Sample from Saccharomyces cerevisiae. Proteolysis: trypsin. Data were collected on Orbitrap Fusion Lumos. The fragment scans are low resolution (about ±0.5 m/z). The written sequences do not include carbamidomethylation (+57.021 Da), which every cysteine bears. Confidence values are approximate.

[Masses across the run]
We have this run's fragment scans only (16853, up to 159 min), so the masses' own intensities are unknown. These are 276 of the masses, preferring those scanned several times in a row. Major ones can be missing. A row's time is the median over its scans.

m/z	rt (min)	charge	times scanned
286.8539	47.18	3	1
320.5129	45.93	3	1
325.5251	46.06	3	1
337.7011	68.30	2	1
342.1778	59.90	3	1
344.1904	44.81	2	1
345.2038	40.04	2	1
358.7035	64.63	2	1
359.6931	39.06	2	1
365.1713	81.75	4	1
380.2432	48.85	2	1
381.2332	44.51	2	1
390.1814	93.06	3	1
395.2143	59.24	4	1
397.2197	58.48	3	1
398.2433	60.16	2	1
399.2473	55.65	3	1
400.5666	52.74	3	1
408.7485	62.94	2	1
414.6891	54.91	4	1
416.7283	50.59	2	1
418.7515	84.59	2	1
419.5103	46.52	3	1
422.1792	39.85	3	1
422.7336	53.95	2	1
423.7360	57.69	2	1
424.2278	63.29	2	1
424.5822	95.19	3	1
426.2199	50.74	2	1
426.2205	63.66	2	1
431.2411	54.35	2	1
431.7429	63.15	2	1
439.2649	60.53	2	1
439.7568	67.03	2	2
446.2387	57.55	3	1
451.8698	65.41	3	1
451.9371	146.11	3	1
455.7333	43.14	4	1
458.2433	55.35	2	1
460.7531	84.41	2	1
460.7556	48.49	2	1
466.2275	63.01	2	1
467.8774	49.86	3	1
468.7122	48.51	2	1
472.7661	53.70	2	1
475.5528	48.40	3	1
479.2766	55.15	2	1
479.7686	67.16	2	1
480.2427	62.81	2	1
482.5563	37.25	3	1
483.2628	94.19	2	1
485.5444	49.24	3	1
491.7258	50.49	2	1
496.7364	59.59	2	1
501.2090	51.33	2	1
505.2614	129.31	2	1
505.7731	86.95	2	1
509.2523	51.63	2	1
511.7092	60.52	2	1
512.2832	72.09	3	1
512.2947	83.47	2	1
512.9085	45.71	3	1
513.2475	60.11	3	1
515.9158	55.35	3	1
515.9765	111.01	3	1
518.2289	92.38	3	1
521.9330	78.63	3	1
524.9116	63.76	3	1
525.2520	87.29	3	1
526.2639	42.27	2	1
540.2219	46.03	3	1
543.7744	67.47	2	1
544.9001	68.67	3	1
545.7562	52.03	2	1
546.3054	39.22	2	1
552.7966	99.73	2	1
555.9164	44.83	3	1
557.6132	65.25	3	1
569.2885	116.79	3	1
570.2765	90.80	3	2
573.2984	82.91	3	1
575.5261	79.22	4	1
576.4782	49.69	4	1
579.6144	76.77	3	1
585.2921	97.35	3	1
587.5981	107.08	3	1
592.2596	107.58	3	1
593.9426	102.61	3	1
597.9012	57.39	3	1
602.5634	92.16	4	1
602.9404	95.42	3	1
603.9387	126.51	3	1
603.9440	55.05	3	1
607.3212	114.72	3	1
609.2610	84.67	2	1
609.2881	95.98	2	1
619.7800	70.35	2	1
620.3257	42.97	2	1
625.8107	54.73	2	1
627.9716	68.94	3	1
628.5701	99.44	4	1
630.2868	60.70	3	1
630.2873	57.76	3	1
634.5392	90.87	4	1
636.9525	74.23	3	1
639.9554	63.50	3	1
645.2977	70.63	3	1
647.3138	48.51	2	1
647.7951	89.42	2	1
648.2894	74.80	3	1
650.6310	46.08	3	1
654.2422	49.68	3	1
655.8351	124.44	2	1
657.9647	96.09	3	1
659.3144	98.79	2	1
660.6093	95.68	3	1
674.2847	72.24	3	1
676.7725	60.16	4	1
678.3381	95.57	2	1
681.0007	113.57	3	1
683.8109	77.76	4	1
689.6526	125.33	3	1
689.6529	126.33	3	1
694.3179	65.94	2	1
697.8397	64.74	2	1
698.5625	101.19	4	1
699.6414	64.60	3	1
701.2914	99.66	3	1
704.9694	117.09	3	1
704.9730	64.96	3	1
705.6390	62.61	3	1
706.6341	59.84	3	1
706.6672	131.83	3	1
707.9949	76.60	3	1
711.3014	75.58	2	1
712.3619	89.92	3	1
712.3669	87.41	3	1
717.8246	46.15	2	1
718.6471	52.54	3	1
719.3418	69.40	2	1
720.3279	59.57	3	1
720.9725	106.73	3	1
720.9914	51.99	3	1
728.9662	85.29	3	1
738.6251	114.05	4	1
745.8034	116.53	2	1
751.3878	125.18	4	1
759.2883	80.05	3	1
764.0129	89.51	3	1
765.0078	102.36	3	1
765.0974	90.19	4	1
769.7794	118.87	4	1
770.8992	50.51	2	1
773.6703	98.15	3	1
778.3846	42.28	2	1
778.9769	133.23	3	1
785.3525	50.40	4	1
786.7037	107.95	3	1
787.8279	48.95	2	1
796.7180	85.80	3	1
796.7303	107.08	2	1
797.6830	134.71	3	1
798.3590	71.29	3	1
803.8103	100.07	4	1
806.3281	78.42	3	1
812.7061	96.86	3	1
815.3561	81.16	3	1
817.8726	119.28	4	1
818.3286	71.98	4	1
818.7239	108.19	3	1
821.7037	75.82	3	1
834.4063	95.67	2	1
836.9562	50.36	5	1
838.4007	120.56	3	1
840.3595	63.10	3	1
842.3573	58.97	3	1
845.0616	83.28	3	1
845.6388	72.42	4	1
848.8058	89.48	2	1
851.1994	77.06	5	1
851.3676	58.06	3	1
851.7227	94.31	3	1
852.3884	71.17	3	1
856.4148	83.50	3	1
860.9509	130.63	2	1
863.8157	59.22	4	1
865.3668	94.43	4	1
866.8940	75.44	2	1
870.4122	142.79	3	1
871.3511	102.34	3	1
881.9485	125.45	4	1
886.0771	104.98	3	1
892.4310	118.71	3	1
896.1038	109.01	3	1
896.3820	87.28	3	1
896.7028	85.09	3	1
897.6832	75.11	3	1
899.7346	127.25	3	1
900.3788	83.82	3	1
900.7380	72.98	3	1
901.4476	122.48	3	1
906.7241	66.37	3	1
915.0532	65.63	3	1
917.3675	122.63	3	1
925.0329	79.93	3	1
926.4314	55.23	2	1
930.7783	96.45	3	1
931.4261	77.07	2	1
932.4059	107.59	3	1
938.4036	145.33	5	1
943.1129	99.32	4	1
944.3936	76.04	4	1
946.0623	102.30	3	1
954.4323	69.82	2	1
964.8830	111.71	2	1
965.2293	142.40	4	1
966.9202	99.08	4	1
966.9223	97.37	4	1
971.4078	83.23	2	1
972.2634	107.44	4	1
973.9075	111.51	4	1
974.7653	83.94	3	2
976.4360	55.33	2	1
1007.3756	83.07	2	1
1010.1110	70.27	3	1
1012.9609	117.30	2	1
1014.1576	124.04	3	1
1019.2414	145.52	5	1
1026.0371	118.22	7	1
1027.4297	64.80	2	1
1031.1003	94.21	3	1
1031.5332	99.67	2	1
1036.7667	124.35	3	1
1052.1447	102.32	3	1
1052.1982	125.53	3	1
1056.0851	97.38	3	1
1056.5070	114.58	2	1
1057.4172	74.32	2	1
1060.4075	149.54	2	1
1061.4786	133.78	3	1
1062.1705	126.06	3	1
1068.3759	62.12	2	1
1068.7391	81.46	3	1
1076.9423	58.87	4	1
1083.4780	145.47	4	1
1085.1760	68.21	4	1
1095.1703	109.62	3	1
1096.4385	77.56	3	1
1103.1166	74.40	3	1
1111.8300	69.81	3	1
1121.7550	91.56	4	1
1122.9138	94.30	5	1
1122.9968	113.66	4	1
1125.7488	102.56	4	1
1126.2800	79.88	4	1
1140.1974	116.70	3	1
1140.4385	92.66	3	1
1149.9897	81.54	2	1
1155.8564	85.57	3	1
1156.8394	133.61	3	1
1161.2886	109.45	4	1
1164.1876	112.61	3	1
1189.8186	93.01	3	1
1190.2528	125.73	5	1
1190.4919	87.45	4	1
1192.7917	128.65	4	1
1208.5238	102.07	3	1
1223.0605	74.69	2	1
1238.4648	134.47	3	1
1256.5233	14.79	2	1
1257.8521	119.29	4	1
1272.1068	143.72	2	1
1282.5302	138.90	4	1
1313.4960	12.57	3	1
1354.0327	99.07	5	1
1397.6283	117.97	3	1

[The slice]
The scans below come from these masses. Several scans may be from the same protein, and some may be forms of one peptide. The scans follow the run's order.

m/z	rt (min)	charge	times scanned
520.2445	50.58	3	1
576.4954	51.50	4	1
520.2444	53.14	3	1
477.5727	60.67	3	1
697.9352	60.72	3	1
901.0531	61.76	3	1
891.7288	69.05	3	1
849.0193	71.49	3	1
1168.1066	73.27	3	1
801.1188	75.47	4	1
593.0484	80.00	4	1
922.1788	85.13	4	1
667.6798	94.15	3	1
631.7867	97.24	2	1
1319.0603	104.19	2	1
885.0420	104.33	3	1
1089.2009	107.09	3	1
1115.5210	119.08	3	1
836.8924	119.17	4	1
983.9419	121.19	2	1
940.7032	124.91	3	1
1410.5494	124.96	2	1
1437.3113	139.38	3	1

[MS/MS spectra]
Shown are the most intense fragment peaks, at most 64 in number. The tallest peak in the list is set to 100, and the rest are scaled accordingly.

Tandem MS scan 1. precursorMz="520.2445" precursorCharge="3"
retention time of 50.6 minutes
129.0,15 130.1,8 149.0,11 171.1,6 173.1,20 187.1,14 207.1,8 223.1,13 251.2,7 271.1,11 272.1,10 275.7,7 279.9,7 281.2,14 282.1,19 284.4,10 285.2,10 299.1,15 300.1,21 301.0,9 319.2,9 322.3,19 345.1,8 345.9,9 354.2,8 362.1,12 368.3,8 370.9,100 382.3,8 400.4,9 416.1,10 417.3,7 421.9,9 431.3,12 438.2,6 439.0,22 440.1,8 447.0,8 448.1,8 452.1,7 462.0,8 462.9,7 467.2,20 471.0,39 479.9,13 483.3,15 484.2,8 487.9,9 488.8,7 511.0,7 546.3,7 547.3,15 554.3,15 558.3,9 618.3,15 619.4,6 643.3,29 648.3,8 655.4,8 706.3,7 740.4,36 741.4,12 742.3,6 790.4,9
Top candidate: RNT[Phospho]ITSSTAM[Oxidation]QPR
Confidence in the match: 0.60
Lower-ranked matches: RNTIT[Phospho]SSTAM[Oxidation]QPR - 0.15; RNTITS[Phospho]STAM[Oxidation]QPR - 0.10; RNTITSS[Phospho]TAM[Oxidation]QPR - 0.10
Positional isomers that this scan does not fully resolve.
Protein: Uncharacterized protein YEL043W (YEL043W, P32618)
Identified fragments for the leading candidate: 400.4 y3, 547.3 y4, 618.3 y5, 554.3 y10²⁺, 271.1 b2, 452.1 b3, 471.0 b8²⁺, 382.3 y3-H2O, 438.2 y8-H2O²⁺, 354.2 b3-H3PO4, 467.2 b4-H3PO4, 648.3 b5-H2O, 655.4 b6-H3PO4, 129.0 a1, 487.9 precursor-H3PO4³⁺, 619.4 y5 13C

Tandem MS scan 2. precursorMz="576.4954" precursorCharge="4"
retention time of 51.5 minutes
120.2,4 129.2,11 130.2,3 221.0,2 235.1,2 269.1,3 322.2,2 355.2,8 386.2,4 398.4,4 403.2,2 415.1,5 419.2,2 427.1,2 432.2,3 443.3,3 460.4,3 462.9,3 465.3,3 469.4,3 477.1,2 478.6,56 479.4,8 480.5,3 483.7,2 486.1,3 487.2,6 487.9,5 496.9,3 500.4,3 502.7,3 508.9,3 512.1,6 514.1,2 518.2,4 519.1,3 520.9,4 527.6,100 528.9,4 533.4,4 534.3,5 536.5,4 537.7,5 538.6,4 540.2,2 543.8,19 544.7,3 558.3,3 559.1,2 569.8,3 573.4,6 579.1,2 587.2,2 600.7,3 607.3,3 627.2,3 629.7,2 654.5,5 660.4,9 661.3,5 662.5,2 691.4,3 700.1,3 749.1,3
Top candidate: VKDNRDS[Phospho]DQDQDFSSAHMK
Confidence in the match: 0.85
Lower-ranked matches: none of these - 0.15
Protein: Putative transcription factor SEF1 (SEF1, P34228)
Identified fragments: 573.4 y5, 660.4 y6, 129.2 y1-H2O, 520.9 b9-H3PO4²⁺, 120.2 imm(F), 661.3 y6 13C

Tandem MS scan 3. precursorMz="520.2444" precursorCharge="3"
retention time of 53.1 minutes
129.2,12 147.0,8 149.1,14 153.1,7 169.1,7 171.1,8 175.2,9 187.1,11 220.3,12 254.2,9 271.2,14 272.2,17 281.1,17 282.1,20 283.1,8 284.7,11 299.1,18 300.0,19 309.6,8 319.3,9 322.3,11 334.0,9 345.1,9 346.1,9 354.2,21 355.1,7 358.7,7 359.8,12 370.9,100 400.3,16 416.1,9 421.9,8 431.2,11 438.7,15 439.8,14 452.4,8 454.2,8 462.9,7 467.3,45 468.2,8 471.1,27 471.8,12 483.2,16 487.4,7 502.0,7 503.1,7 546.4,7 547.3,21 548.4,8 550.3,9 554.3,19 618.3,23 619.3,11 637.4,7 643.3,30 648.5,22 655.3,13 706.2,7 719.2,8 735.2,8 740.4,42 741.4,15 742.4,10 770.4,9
Top candidate: RNT[Phospho]ITSSTAM[Oxidation]QPR
Confidence in the match: 0.70
Lower-ranked matches: RNTIT[Phospho]SSTAM[Oxidation]QPR - 0.20
Positional isomers that this scan does not fully resolve.
Protein: Uncharacterized protein YEL043W (YEL043W, P32618)
Identified fragments for the leading candidate: 175.2 y1, 272.2 y2, 400.3 y3, 547.3 y4, 618.3 y5, 554.3 y10²⁺, 271.2 b2, 354.2 b3-H3PO4, 467.3 b4-H3PO4, 284.7 b5-H3PO4²⁺, 129.2 a1, 254.2 b2-NH3 or y2-H2O, 355.1 b3-H3PO4 13C, 468.2 b4-H3PO4 13C, 548.4 y4 13C, 619.3 y5 13C

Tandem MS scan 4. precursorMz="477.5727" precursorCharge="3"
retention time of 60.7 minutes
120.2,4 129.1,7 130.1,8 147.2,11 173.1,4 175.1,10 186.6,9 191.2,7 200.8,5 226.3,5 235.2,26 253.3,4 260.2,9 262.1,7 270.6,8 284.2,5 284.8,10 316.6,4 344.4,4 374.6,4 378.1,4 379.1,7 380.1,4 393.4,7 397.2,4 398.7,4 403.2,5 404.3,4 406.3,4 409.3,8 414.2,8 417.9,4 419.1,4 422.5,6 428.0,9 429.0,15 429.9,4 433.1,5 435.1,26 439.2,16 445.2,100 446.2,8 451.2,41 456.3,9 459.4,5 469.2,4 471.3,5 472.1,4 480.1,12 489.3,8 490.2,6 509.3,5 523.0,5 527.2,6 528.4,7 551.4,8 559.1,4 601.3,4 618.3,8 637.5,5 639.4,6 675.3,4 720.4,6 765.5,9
Top candidate: RRSS[Phospho]VFENISR
Confidence in the match: 0.80
Lower-ranked matches: RRS[Phospho]SVFENISR - 0.15
Positional isomers that this scan does not fully resolve.
Protein: Protein SYG1 (SYG1, P40528)
Identified fragments for the leading candidate: 175.1 y1, 262.1 y2, 489.3 y4, 618.3 y5, 765.5 y6, 235.2 b4-H3PO4²⁺, 284.8 b5-H3PO4²⁺, 480.1 b8-H3PO4²⁺, 129.1 a1, 445.2 precursor-H3PO4³⁺, 120.2 imm(F)

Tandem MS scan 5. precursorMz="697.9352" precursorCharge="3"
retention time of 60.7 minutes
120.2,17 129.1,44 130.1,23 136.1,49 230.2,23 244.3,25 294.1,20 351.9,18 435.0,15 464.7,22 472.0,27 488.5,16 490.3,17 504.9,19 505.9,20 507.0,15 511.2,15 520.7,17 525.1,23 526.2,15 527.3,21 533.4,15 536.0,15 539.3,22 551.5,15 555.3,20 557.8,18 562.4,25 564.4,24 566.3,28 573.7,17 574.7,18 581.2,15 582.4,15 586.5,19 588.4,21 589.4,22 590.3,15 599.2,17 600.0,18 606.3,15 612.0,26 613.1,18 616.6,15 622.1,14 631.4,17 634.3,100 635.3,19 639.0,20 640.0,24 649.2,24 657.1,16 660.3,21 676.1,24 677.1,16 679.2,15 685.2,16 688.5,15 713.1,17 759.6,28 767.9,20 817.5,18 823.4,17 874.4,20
Top candidate: DNRDS[Phospho]DQDQDFSSAHM[Oxidation]K
Confidence in the match: 0.70
Lower-ranked matches: none of these - 0.30
Protein: Putative transcription factor SEF1 (SEF1, P34228), if the peptide is right
Identified fragments: 294.1 y2, 589.4 y5, 823.4 y7, 713.1 y12²⁺, 230.2 b2, 129.1 y1-H2O, 586.5 b10-H3PO4²⁺, 120.2 imm(F)

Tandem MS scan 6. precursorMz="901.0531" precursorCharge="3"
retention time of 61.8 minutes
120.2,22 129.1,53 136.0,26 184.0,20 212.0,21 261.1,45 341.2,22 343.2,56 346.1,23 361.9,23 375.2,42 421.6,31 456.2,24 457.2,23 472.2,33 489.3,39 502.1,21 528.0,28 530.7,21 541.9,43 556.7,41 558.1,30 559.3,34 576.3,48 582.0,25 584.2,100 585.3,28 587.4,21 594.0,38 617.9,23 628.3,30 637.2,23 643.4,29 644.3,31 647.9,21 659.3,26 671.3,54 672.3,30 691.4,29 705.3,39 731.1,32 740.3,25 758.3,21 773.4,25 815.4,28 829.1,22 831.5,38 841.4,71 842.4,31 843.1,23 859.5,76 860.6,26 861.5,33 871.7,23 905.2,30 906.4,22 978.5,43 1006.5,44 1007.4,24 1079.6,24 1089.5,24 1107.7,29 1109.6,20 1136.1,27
Top candidate: RADIQSSTFTNDDDDDNNTSNNNK
Confidence in the match: 0.99
Protein: Phosphate system positive regulatory protein PHO81 (PHO81, P17442)
Identified fragments: 261.1 y2, 375.2 y3, 489.3 y4, 576.3 y5, 343.2 b3, 456.2 b4, 584.2 b5, 671.3 b6, 758.3 b7, 859.5 b8, 1006.5 b9, 659.3 y6-H2O, 773.4 y7-H2O, 1089.5 b10-H2O, 129.1 a1 or y1-H2O, 841.4 b15²⁺ or b8-H2O, 120.2 imm(F), 585.3 b5 13C, 672.3 b6 13C, 860.6 b8 13C, 1007.4 b9 13C

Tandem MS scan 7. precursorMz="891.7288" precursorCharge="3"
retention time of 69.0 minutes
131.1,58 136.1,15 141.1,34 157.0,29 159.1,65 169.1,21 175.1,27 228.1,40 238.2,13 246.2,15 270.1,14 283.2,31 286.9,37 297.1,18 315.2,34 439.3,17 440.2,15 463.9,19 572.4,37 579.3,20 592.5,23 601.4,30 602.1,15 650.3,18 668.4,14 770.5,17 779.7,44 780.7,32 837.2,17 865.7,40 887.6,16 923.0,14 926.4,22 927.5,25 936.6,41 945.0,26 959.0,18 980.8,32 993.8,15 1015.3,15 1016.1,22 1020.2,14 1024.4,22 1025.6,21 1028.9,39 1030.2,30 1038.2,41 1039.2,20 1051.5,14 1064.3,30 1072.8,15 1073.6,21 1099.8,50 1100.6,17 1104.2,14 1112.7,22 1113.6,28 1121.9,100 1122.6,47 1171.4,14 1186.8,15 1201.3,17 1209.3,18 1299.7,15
Top candidate: SASSPANADTDIQDSSTPSTS[Phospho]PSGRR with an M+1 precursor
Confidence in the match: 0.70
Lower-ranked matches: SASSPANADTDIQDSSTPST[Phospho]SPSGRR with an M+1 precursor - 0.10; SASSPANADTDIQDSSTPS[Phospho]TSPSGRR with an M+1 precursor - 0.10; none of these - 0.10
Positional isomers that this scan does not fully resolve.
Protein: Uncharacterized protein YEL043W (YEL043W, P32618)
Identified fragments for the leading candidate: 175.1 y1, 238.2 y4²⁺, 572.4 y5, 286.9 y5²⁺, 927.5 y8, 1024.4 y9, 1299.7 y12, 650.3 y12²⁺, 936.6 y17²⁺, 993.8 y18²⁺, 159.1 b2, 246.2 b3, 1099.8 b22²⁺, 1171.4 b24²⁺, 926.4 y9-H3PO4, 463.9 y9-H3PO4²⁺, 601.4 y12-H3PO4²⁺, 779.7 y15-H3PO4²⁺, 837.2 y16-H3PO4²⁺, 887.6 y17-H3PO4²⁺, 945.0 y18-H3PO4²⁺, 980.8 y19-H3PO4²⁺, 141.1 b2-H2O, 228.1 b3-H2O, 315.2 b4-H2O, 668.4 b8-H2O, 131.1 a2, 1121.9 y21²⁺ or y22-H3PO4²⁺

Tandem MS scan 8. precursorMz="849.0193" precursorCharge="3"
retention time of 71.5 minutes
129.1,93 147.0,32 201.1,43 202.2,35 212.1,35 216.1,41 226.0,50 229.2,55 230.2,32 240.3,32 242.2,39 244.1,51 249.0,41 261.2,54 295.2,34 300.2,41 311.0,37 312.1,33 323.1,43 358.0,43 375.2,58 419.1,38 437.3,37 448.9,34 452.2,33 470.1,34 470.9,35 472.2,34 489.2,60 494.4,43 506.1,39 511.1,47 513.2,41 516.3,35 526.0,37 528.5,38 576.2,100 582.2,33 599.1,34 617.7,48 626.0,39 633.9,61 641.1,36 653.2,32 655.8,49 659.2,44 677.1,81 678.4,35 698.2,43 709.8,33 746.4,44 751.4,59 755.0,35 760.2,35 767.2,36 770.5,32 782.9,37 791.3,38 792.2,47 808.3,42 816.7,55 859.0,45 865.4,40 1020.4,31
Relative to scan 6, the neutral mass is about 156.10 Da lighter. The peaks in common include scan 6's y2, y3, y4 and y5. Moved by the same mass: scan 6's b4 to 300.2 (b3 here).
Top candidate: ADIQSSTFTNDDDDDNNTSNNNK
Confidence in the match: 0.90
Protein: Phosphate system positive regulatory protein PHO81 (PHO81, P17442)
Identified fragments: 147.0 y1, 261.2 y2, 375.2 y3, 489.2 y4, 576.2 y5, 791.3 y7, 1020.4 y9, 626.0 y11²⁺, 300.2 b3

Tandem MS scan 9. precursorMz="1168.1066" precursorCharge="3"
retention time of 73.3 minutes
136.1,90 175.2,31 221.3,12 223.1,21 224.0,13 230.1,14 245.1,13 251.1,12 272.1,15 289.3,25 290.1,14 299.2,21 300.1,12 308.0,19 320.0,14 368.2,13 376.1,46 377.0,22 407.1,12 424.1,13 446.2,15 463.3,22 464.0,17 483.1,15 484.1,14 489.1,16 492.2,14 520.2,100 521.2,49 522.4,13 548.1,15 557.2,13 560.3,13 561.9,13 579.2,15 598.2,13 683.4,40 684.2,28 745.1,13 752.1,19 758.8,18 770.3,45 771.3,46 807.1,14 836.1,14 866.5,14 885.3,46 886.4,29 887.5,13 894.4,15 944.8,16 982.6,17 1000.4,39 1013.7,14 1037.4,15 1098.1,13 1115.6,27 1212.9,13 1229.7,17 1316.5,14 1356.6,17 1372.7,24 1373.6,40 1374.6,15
Top candidate: FIDDAIEDTSLDSNDDGGEGNGQS[Phospho]YDDDVDND
Confidence in the match: 0.15
Lower-ranked matches: FIDDAIEDTS[Phospho]LDSNDDGGEGNGQSYDDDVDND - 0.15; FIDDAIEDTSLDS[Phospho]NDDGGEGNGQSYDDDVDND - 0.10; FIDDAIEDT[Phospho]SLDSNDDGGEGNGQSYDDDVDND - 0.10; none of these - 0.50
Positional isomers that this scan does not fully resolve.
Protein: Bud site selection protein 14 (BUD14, P27637), if the peptide is right
Identified fragments for the leading candidate: 807.1 y7, 376.1 b3, 230.1 y2-H2O, 136.1 imm(Y)

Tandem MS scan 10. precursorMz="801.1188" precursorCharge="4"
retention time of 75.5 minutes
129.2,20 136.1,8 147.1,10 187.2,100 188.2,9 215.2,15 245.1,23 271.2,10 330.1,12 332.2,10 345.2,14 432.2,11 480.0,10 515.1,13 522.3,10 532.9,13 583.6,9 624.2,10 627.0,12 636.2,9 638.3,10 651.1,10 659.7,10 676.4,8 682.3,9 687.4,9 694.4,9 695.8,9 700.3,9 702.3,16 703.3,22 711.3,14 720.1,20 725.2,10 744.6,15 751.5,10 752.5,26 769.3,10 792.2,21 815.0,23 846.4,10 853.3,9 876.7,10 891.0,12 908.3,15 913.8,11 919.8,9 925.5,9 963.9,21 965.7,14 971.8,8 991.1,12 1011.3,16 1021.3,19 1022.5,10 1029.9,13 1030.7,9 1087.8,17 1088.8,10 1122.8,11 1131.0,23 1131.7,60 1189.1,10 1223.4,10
Top candidate: TIDES[Phospho]NSISDENNVDNKREDVNVTSPTK with an M+1 precursor
Confidence in the match: 0.50
Lower-ranked matches: TIDESNS[Phospho]ISDENNVDNKREDVNVTSPTK with an M+1 precursor - 0.40
Positional isomers that this scan does not fully resolve.
Protein: Vacuolar protein sorting-associated protein 41 (VPS41, P38959)
Identified fragments for the leading candidate: 147.1 y1, 345.2 y3, 432.2 y4, 744.6 y13²⁺, 908.3 y16²⁺, 965.7 y17²⁺, 1029.9 y18²⁺, 1087.8 y19²⁺, 1131.0 y20²⁺, 215.2 b2, 330.1 b3, 129.2 y1-H2O, 187.2 a2, 687.4 y18³⁺ or y12²⁺

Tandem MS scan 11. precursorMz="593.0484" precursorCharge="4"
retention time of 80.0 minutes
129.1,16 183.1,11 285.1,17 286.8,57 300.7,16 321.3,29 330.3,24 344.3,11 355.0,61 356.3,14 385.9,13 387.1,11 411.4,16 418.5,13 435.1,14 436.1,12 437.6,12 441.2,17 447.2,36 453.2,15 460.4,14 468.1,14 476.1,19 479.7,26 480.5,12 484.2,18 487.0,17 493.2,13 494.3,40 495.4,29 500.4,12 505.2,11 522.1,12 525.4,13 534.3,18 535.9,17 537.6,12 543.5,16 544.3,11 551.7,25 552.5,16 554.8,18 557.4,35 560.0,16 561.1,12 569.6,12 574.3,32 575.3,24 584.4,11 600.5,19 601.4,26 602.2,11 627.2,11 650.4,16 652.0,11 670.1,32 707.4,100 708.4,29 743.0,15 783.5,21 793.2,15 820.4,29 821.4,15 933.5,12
Top candidate: RKVSFS[Phospho]TANEVHIIPSSDSSK
Confidence in the match: 0.55
Lower-ranked matches: RKVS[Phospho]FSTANEVHIIPSSDSSK - 0.35; RKVSFST[Phospho]ANEVHIIPSSDSSK - 0.10
Positional isomers that this scan does not fully resolve.
Protein: Peroxisomal membrane protein PEX31 (PEX31, P53203)
Identified fragments for the leading candidate: 321.3 y3, 707.4 y7, 820.4 y8, 933.5 y9, 535.9 y10²⁺, 793.2 y15²⁺, 285.1 b2, 505.2 y5-H2O, 453.2 b4-H2O, 344.3 b6-H3PO4²⁺, 670.1 b12-H3PO4²⁺, 447.2 b12-H3PO4³⁺, 356.3 a3, 129.1 a1 or y1-H2O, 708.4 y7 13C, 821.4 y8 13C

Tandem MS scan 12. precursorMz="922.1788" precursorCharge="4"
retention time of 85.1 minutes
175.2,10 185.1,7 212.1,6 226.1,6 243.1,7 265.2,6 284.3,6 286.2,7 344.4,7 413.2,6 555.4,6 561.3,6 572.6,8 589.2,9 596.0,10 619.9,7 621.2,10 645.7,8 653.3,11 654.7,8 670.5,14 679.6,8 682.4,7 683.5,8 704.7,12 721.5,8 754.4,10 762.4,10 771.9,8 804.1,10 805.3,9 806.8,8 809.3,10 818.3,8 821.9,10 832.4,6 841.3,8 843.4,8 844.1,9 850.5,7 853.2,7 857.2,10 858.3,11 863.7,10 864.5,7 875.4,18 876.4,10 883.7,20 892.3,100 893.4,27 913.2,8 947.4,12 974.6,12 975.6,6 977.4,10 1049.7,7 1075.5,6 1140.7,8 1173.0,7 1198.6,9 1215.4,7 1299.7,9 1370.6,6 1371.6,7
Top candidate: TYS[Phospho]PHTTSTTVTTTTNQPPFAATSHVATNNNADR with an M+1 precursor
Confidence in the match: 0.40
Lower-ranked matches: TYSPHTTS[Phospho]TTVTTTTNQPPFAATSHVATNNNADR with an M+1 precursor - 0.10; TYSPHT[Phospho]TSTTVTTTTNQPPFAATSHVATNNNADR with an M+1 precursor - 0.05; TYSPHTT[Phospho]STTVTTTTNQPPFAATSHVATNNNADR with an M+1 precursor - 0.05; none of these - 0.40
Positional isomers that this scan does not fully resolve.
Protein: Putative transcription factor SEF1 (SEF1, P34228), if the peptide is right
Identified fragments for the leading candidate: 175.2 y1, 589.2 y5, 875.4 y8, 974.6 y9, 1198.6 y11, 1299.7 y12, 1370.6 y13, 721.5 y14²⁺, 892.3 y17²⁺, 1215.4 y23²⁺, 265.2 b2, 679.6 b12²⁺, 876.4 y8 13C, 975.6 y9 13C

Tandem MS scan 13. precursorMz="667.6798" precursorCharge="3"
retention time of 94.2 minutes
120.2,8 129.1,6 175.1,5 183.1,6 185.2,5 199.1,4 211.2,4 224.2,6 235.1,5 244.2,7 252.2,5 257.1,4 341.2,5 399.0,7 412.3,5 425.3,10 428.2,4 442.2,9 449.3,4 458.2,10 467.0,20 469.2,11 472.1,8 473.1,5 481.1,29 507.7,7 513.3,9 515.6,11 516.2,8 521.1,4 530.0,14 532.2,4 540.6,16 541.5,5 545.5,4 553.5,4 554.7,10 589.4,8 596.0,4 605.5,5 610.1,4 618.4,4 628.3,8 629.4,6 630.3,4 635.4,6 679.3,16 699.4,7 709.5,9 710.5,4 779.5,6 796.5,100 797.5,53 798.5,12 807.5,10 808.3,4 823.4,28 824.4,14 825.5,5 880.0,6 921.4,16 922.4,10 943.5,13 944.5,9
Top candidate: RSVST[Phospho]PVNHFPASVPGLR
Confidence in the match: 0.60
Lower-ranked matches: RSVS[Phospho]TPVNHFPASVPGLR - 0.30; RS[Phospho]VSTPVNHFPASVPGLR - 0.05
Positional isomers that this scan does not fully resolve.
Protein: Putative transcription factor SEF1 (SEF1, P34228)
Identified fragments for the leading candidate: 175.1 y1, 442.2 y4, 628.3 y6, 699.4 y7, 796.5 y8, 943.5 y9, 244.2 b2, 807.5 b7, 921.4 b8, 530.0 b9²⁺, 425.3 y4-NH3, 513.3 b5-H3PO4, 257.1 b5-H3PO4²⁺, 709.5 b7-H3PO4, 823.4 b8-H3PO4, 481.1 b9-H3PO4²⁺, 554.7 b10-H3PO4²⁺, 129.1 a1, 120.2 imm(F), 710.5 b7-H3PO4 13C, 797.5 y8 13C, 824.4 b8-H3PO4 13C, 922.4 b8 13C, 944.5 y9 13C

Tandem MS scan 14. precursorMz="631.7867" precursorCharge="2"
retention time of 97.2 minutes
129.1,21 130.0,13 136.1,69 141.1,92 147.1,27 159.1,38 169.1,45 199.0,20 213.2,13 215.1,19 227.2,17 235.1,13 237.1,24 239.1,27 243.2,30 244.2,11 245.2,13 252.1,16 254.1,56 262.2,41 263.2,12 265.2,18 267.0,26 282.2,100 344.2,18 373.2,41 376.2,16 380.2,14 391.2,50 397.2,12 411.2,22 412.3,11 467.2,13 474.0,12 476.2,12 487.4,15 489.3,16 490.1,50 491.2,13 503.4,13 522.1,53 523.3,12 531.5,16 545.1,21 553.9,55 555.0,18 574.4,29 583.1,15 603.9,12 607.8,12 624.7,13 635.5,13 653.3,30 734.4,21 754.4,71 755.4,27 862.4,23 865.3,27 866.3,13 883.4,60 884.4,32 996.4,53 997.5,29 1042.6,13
Top candidate: S[Phospho]VLETYVEDK
Confidence in the match: 0.99
Protein: Protein FMP42 (FMP42, Q04991)
Identified fragments: 147.1 y1, 262.2 y2, 391.2 y3, 490.1 y4, 653.3 y5, 754.4 y6, 883.4 y7, 996.4 y8, 267.0 b2, 380.2 b3, 129.1 y1-H2O, 373.2 y3-H2O, 169.1 b2-H3PO4, 282.2 b3-H3PO4, 411.2 b4-H3PO4, 239.1 a2, 136.1 imm(Y), 755.4 y6 13C, 884.4 y7 13C, 997.5 y8 13C

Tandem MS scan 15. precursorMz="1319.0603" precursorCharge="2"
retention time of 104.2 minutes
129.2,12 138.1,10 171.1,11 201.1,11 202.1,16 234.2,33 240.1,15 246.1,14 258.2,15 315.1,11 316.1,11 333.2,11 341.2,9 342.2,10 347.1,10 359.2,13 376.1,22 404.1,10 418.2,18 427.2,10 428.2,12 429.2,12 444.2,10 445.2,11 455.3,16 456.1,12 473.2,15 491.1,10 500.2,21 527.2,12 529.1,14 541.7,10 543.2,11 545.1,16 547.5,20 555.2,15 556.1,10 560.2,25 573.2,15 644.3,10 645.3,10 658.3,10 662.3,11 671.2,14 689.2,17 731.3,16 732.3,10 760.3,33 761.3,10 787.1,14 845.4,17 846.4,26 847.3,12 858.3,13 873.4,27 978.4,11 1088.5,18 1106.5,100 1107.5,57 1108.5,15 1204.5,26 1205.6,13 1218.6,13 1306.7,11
Top candidate: VASMNSASLQDEAEPYDS[Phospho]DEAISK
Confidence in the match: 0.90
Protein: DNA topoisomerase 1 (TOP1, P04786)
Identified fragments: 234.2 y2, 347.1 y3, 418.2 y4, 547.5 y5, 662.3 y6, 1204.5 y10, 171.1 b2, 258.2 b3, 129.2 y1-H2O, 846.4 y8-H3PO4, 1106.5 y10-H3PO4, 1306.7 y12-H3PO4, 240.1 b3-H2O, 573.2 b6-NH3, 644.3 b7-NH3, 731.3 b8-NH3 or y7-H3PO4, 847.3 y8-H3PO4 13C, 1205.6 y10 13C

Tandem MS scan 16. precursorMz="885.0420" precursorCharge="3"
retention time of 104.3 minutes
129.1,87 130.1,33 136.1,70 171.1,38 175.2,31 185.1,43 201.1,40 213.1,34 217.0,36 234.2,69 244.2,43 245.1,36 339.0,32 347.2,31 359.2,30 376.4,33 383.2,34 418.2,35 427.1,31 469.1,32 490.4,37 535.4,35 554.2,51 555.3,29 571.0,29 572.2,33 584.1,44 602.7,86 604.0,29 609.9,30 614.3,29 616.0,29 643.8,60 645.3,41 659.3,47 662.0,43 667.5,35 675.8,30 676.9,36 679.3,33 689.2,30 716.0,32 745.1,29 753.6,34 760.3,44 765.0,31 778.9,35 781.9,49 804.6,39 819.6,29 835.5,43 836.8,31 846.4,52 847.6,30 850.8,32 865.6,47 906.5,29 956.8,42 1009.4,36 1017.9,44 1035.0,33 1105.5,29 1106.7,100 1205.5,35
Relative to scan 15, the neutral mass is about 16.00 Da heavier. Recurring here: that scan's b2, y2, y3, y4 and y6.
Top candidate: VASM[Oxidation]NSASLQDEAEPYDS[Phospho]DEAISK
Confidence in the match: 0.85
Lower-ranked matches: none of these - 0.15
Protein: DNA topoisomerase 1 (TOP1, P04786)
Identified fragments: 234.2 y2, 347.2 y3, 418.2 y4, 662.0 y6, 171.1 b2, 616.0 b12-H2O²⁺, 136.1 imm(Y)

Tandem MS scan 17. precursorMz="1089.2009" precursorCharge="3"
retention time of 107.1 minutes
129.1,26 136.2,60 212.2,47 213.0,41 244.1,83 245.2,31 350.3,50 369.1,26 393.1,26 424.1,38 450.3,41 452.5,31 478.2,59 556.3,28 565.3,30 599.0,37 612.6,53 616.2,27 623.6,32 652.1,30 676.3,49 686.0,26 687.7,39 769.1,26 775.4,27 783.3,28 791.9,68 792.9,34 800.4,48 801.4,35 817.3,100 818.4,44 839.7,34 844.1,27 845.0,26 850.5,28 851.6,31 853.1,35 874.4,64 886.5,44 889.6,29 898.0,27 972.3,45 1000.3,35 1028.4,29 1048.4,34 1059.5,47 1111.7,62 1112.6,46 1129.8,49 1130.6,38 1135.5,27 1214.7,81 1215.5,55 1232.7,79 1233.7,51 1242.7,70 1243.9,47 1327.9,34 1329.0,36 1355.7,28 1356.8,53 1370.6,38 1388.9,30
Top candidate: LNLHPTPTPGTIIPNPDSS[Phospho]PSSGSPTSSAAQR with an M+1 precursor
Confidence in the match: 0.70
Lower-ranked matches: LNLHPTPTPGTIIPNPDS[Phospho]SPSSGSPTSSAAQR with an M+1 precursor - 0.15; none of these - 0.15
Positional isomers that this scan does not fully resolve.
Protein: Putative transcription factor SEF1 (SEF1, P34228)
Identified fragments for the leading candidate: 817.3 y8, 1048.4 y11, 1135.5 y12, 1232.7 y13, 478.2 b4, 676.3 b6, 874.4 b8, 1028.4 b10, 565.3 b11²⁺, 1242.7 b12, 1355.7 b13, 898.0 y18-H2O²⁺, 556.3 b11-H2O²⁺, 818.4 y8 13C, 1233.7 y13 13C, 1243.9 b12 13C

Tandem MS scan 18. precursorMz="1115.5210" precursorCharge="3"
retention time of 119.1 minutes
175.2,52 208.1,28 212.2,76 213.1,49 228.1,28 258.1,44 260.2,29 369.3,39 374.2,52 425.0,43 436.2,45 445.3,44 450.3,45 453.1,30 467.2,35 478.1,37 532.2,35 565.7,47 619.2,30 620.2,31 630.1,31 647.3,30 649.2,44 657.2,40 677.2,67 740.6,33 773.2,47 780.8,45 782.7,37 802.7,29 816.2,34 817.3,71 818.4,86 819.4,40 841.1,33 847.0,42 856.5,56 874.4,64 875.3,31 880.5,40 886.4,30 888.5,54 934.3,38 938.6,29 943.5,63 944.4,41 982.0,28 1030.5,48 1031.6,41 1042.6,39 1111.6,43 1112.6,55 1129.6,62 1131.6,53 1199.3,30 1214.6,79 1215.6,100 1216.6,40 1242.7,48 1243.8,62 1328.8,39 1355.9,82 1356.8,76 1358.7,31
Top candidate: LNLHPTPTPGTIIPNPDSS[Phospho]PSSGS[Phospho]PTSSAAQR
Confidence in the match: 0.75
Lower-ranked matches: LNLHPTPTPGTIIPNPDS[Phospho]SPSSGS[Phospho]PTSSAAQR - 0.15
Positional isomers that this scan does not fully resolve.
Protein: Putative transcription factor SEF1 (SEF1, P34228)
Identified fragments for the leading candidate: 175.2 y1, 374.2 y3, 445.3 y4, 532.2 y5, 619.2 y6, 817.3 y8, 1215.6 y12, 228.1 b2, 478.1 b4, 874.4 b8, 1129.6 b11, 1242.7 b12, 1355.9 b13, 886.4 y9-H3PO4, 1030.5 y11-H3PO4, 1214.6 y13-H3PO4, 841.1 y16²⁺ or y17-H3PO4²⁺, 875.3 b8 13C, 1216.6 y12 13C, 1356.8 b13 13C

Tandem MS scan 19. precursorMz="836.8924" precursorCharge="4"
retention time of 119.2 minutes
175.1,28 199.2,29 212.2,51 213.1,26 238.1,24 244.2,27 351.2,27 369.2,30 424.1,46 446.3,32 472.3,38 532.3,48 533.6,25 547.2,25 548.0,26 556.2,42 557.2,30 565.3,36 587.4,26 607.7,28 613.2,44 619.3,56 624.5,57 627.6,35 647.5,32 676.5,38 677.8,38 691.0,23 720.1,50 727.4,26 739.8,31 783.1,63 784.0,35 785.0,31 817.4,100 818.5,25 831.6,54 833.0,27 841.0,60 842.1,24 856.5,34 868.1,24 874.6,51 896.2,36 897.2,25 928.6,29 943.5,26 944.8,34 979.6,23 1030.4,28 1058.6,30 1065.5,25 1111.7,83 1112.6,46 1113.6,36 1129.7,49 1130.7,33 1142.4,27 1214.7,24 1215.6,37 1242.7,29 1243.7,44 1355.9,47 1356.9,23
Top candidate: LNLHPTPTPGTIIPNPDSS[Phospho]PSSGS[Phospho]PTSSAAQR
Confidence in the match: 0.75
Lower-ranked matches: LNLHPTPTPGTIIPNPDS[Phospho]SPSSGS[Phospho]PTSSAAQR - 0.15
Positional isomers that this scan does not fully resolve.
Protein: Putative transcription factor SEF1 (SEF1, P34228)
Identified fragments for the leading candidate: 175.1 y1, 532.3 y5, 619.3 y6, 817.4 y8, 1215.6 y12, 676.5 b6, 874.6 b8, 1129.7 b11, 1242.7 b12, 1355.9 b13, 727.4 b14²⁺, 1065.5 b20²⁺, 943.5 y10-H3PO4, 1030.4 y11-H3PO4, 1214.7 y13-H3PO4, 818.5 y8 13C, 1130.7 b11 13C, 1356.9 b13 13C

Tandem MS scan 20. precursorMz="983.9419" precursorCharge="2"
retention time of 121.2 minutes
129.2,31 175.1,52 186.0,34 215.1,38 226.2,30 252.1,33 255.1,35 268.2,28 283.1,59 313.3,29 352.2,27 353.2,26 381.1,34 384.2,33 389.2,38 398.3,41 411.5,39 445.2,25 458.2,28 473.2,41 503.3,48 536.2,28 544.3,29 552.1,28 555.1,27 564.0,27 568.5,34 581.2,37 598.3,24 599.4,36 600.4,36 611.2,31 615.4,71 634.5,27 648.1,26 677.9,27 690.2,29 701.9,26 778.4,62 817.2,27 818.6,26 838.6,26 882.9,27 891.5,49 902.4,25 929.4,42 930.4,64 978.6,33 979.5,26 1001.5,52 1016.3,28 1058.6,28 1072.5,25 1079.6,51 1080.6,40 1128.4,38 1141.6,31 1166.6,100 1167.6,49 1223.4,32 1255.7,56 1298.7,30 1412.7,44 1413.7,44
Top candidate: S[Phospho]SSNVDMSTSLYAAGLAGR
Confidence in the match: 0.40
Lower-ranked matches: SS[Phospho]SNVDMSTSLYAAGLAGR - 0.30; SSS[Phospho]NVDMSTSLYAAGLAGR - 0.25
Positional isomers that this scan does not fully resolve.
Protein: Protein SYG1 (SYG1, P40528)
Identified fragments for the leading candidate: 175.1 y1, 473.2 y5, 544.3 y6, 615.4 y7, 778.4 y8, 891.5 y9, 978.6 y10, 1079.6 y11, 1166.6 y12, 1412.7 y14, 255.1 b2, 555.1 b5, 398.3 y4-H2O, 598.3 y7-NH3, 979.5 y10 13C, 1080.6 y11 13C, 1167.6 y12 13C, 1413.7 y14 13C

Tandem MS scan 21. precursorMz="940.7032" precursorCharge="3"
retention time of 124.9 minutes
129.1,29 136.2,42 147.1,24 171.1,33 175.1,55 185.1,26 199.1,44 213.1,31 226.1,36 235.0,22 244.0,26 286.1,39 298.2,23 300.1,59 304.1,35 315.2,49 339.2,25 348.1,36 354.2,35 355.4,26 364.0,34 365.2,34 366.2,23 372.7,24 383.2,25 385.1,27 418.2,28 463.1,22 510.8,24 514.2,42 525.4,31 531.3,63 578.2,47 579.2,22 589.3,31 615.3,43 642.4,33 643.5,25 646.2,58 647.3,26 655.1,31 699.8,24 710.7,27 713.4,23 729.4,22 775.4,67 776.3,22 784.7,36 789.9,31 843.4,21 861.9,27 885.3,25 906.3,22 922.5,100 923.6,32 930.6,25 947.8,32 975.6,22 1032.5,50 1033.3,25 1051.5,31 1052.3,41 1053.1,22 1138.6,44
Top candidate: ENSSELPDSYDYS[Phospho]DSEFEDNLER
Confidence in the match: 0.50
Lower-ranked matches: ENSSELPDS[Phospho]YDYSDSEFEDNLER - 0.10; ENSSELPDSYDY[Phospho]SDSEFEDNLER - 0.10; ENSSELPDSY[Phospho]DYSDSEFEDNLER - 0.10; none of these - 0.20
Positional isomers that this scan does not fully resolve.
Protein: Bud site selection protein 14 (BUD14, P27637)
Identified fragments for the leading candidate: 175.1 y1, 304.1 y2, 531.3 y4, 646.2 y5, 775.4 y6, 922.5 y7, 1051.5 y8, 1138.6 y9, 710.7 y11²⁺, 1032.5 y16²⁺, 244.0 b2, 418.2 b4, 784.7 b13²⁺, 885.3 b15²⁺, 729.4 a7, 136.2 imm(Y), 647.3 y5 13C, 776.3 y6 13C, 923.6 y7 13C

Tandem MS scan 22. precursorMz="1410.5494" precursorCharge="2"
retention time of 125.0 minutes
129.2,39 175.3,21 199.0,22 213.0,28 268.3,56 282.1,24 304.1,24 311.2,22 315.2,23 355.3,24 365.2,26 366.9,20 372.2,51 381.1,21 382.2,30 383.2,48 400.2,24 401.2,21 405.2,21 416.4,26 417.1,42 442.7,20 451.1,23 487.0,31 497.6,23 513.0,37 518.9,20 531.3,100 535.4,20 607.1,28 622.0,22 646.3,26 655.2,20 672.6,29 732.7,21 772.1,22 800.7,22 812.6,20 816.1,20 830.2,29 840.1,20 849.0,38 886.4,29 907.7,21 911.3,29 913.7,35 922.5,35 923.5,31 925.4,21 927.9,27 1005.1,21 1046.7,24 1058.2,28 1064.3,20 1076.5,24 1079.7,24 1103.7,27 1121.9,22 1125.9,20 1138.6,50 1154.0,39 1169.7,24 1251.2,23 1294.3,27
Top candidate: ENSSELPDSYDYS[Phospho]DSEFEDNLER
Confidence in the match: 0.35
Lower-ranked matches: ENSSELPDSYDY[Phospho]SDSEFEDNLER - 0.15; ENSSELPDSY[Phospho]DYSDSEFEDNLER - 0.10; ENSS[Phospho]ELPDSYDYSDSEFEDNLER - 0.10; none of these - 0.30
Positional isomers that this scan does not fully resolve.
Protein: Bud site selection protein 14 (BUD14, P27637), if the peptide is right
Identified fragments for the leading candidate: 175.3 y1, 304.1 y2, 417.1 y3, 531.3 y4, 646.3 y5, 922.5 y7, 1138.6 y9, 400.2 b4-H2O or y3-NH3

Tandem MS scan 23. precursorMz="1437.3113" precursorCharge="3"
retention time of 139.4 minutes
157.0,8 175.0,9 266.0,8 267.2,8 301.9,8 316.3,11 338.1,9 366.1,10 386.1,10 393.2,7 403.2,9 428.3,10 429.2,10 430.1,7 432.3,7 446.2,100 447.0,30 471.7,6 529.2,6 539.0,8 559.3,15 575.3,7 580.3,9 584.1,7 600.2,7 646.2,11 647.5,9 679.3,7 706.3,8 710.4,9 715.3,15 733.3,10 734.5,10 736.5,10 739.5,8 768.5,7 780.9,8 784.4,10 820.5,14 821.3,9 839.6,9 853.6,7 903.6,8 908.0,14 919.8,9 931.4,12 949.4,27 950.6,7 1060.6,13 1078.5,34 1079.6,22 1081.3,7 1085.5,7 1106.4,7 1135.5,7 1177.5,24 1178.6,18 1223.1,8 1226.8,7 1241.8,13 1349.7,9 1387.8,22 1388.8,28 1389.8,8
Top candidate: SDSQNSLSTIGEFS[Phospho]PSSSEWTNESPSTPIVEESSSIPSSR
Confidence in the match: 0.20
Lower-ranked matches: SDSQNS[Phospho]LSTIGEFSPSSSEWTNESPSTPIVEESSSIPSSR - 0.15; S[Phospho]DSQNSLSTIGEFSPSSSEWTNESPSTPIVEESSSIPSSR - 0.15; SDSQNSLSTIGEFSPSSSEWTNESPST[Phospho]PIVEESSSIPSSR - 0.10; none of these - 0.40
Positional isomers that this scan does not fully resolve.
Protein: Bud site selection protein 14 (BUD14, P27637), if the peptide is right
Identified fragments for the leading candidate: 446.2 y4, 559.3 y5, 733.3 y7, 820.5 y8, 949.4 y9, 1078.5 y10, 1177.5 y11, 1387.8 y13, 157.0 y1-H2O, 429.2 y4-NH3, 931.4 y9-H2O, 175.0 y1 or a2, 715.3 b7-NH3 or y7-H2O, 821.3 y8 13C, 950.6 y9 13C, 1079.6 y10 13C, 1178.6 y11 13C

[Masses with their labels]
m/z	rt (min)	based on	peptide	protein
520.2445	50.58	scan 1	RNT[Phospho]ITSSTAM[Oxidation]QPR (site uncertain)	YEL043W
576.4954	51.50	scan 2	VKDNRDS[Phospho]DQDQDFSSAHMK	SEF1
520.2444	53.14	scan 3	RNT[Phospho]ITSSTAM[Oxidation]QPR (site uncertain)	YEL043W
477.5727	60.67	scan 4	RRSS[Phospho]VFENISR (site uncertain)	SYG1
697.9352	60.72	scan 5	DNRDS[Phospho]DQDQDFSSAHM[Oxidation]K (uncertain)	SEF1, if the peptide is right
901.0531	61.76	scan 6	RADIQSSTFTNDDDDDNNTSNNNK	PHO81
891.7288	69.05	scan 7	SASSPANADTDIQDSSTPSTS[Phospho]PSGRR with an M+1 precursor (site uncertain)	YEL043W
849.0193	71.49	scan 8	ADIQSSTFTNDDDDDNNTSNNNK	PHO81
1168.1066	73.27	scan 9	FIDDAIEDTSLDSNDDGGEGNGQS[Phospho]YDDDVDND (only a guess)	BUD14, if the peptide is right
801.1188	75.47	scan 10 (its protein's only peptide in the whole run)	TIDES[Phospho]NSISDENNVDNKREDVNVTSPTK with an M+1 precursor (site uncertain)	VPS41 (rests on one peptide)
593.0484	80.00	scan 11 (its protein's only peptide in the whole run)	RKVSFS[Phospho]TANEVHIIPSSDSSK (site uncertain)	PEX31 (rests on one peptide)
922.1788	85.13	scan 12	TYS[Phospho]PHTTSTTVTTTTNQPPFAATSHVATNNNADR with an M+1 precursor (only a guess)	SEF1, if the peptide is right
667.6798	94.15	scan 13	RSVST[Phospho]PVNHFPASVPGLR (site uncertain)	SEF1
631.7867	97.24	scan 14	S[Phospho]VLETYVEDK	FMP42
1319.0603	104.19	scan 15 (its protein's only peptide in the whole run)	VASMNSASLQDEAEPYDS[Phospho]DEAISK	TOP1 (rests on one peptide)
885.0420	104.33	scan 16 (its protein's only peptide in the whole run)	VASM[Oxidation]NSASLQDEAEPYDS[Phospho]DEAISK	TOP1 (rests on one peptide)
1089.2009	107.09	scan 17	LNLHPTPTPGTIIPNPDSS[Phospho]PSSGSPTSSAAQR with an M+1 precursor (site uncertain)	SEF1
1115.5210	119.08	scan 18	LNLHPTPTPGTIIPNPDSS[Phospho]PSSGS[Phospho]PTSSAAQR (site uncertain)	SEF1
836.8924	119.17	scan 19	LNLHPTPTPGTIIPNPDSS[Phospho]PSSGS[Phospho]PTSSAAQR (site uncertain)	SEF1
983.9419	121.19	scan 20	S[Phospho]SSNVDMSTSLYAAGLAGR (site uncertain)	SYG1
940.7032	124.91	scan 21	ENSSELPDSYDYS[Phospho]DSEFEDNLER (site uncertain)	BUD14
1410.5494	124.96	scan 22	ENSSELPDSYDYS[Phospho]DSEFEDNLER (only a guess)	BUD14, if the peptide is right
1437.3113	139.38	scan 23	SDSQNSLSTIGEFS[Phospho]PSSSEWTNESPSTPIVEESSSIPSSR (only a guess)	BUD14, if the peptide is right

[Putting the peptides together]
- Scans 1, 3 and 7: 2 peptides of Uncharacterized protein YEL043W (YEL043W, P32618). These scans cover residues 152-164 and 910-935 of its 956 residues.
- Scans 2, 13, 17, 18 and 19: 3 peptides of Putative transcription factor SEF1 (SEF1, P34228). These scans cover residues 2-20, 142-173 and 967-984 of its 1148 residues. Scans 5 and 12 may belong here too.
- Scans 4 and 20: 2 peptides of Protein SYG1 (SYG1, P40528). These scans cover residues 147-165 and 857-867 of its 902 residues.
- Scans 6 and 8: 2 peptides of Phosphate system positive regulatory protein PHO81 (PHO81, P17442). These scans cover residues 206-229 of its 1178 residues.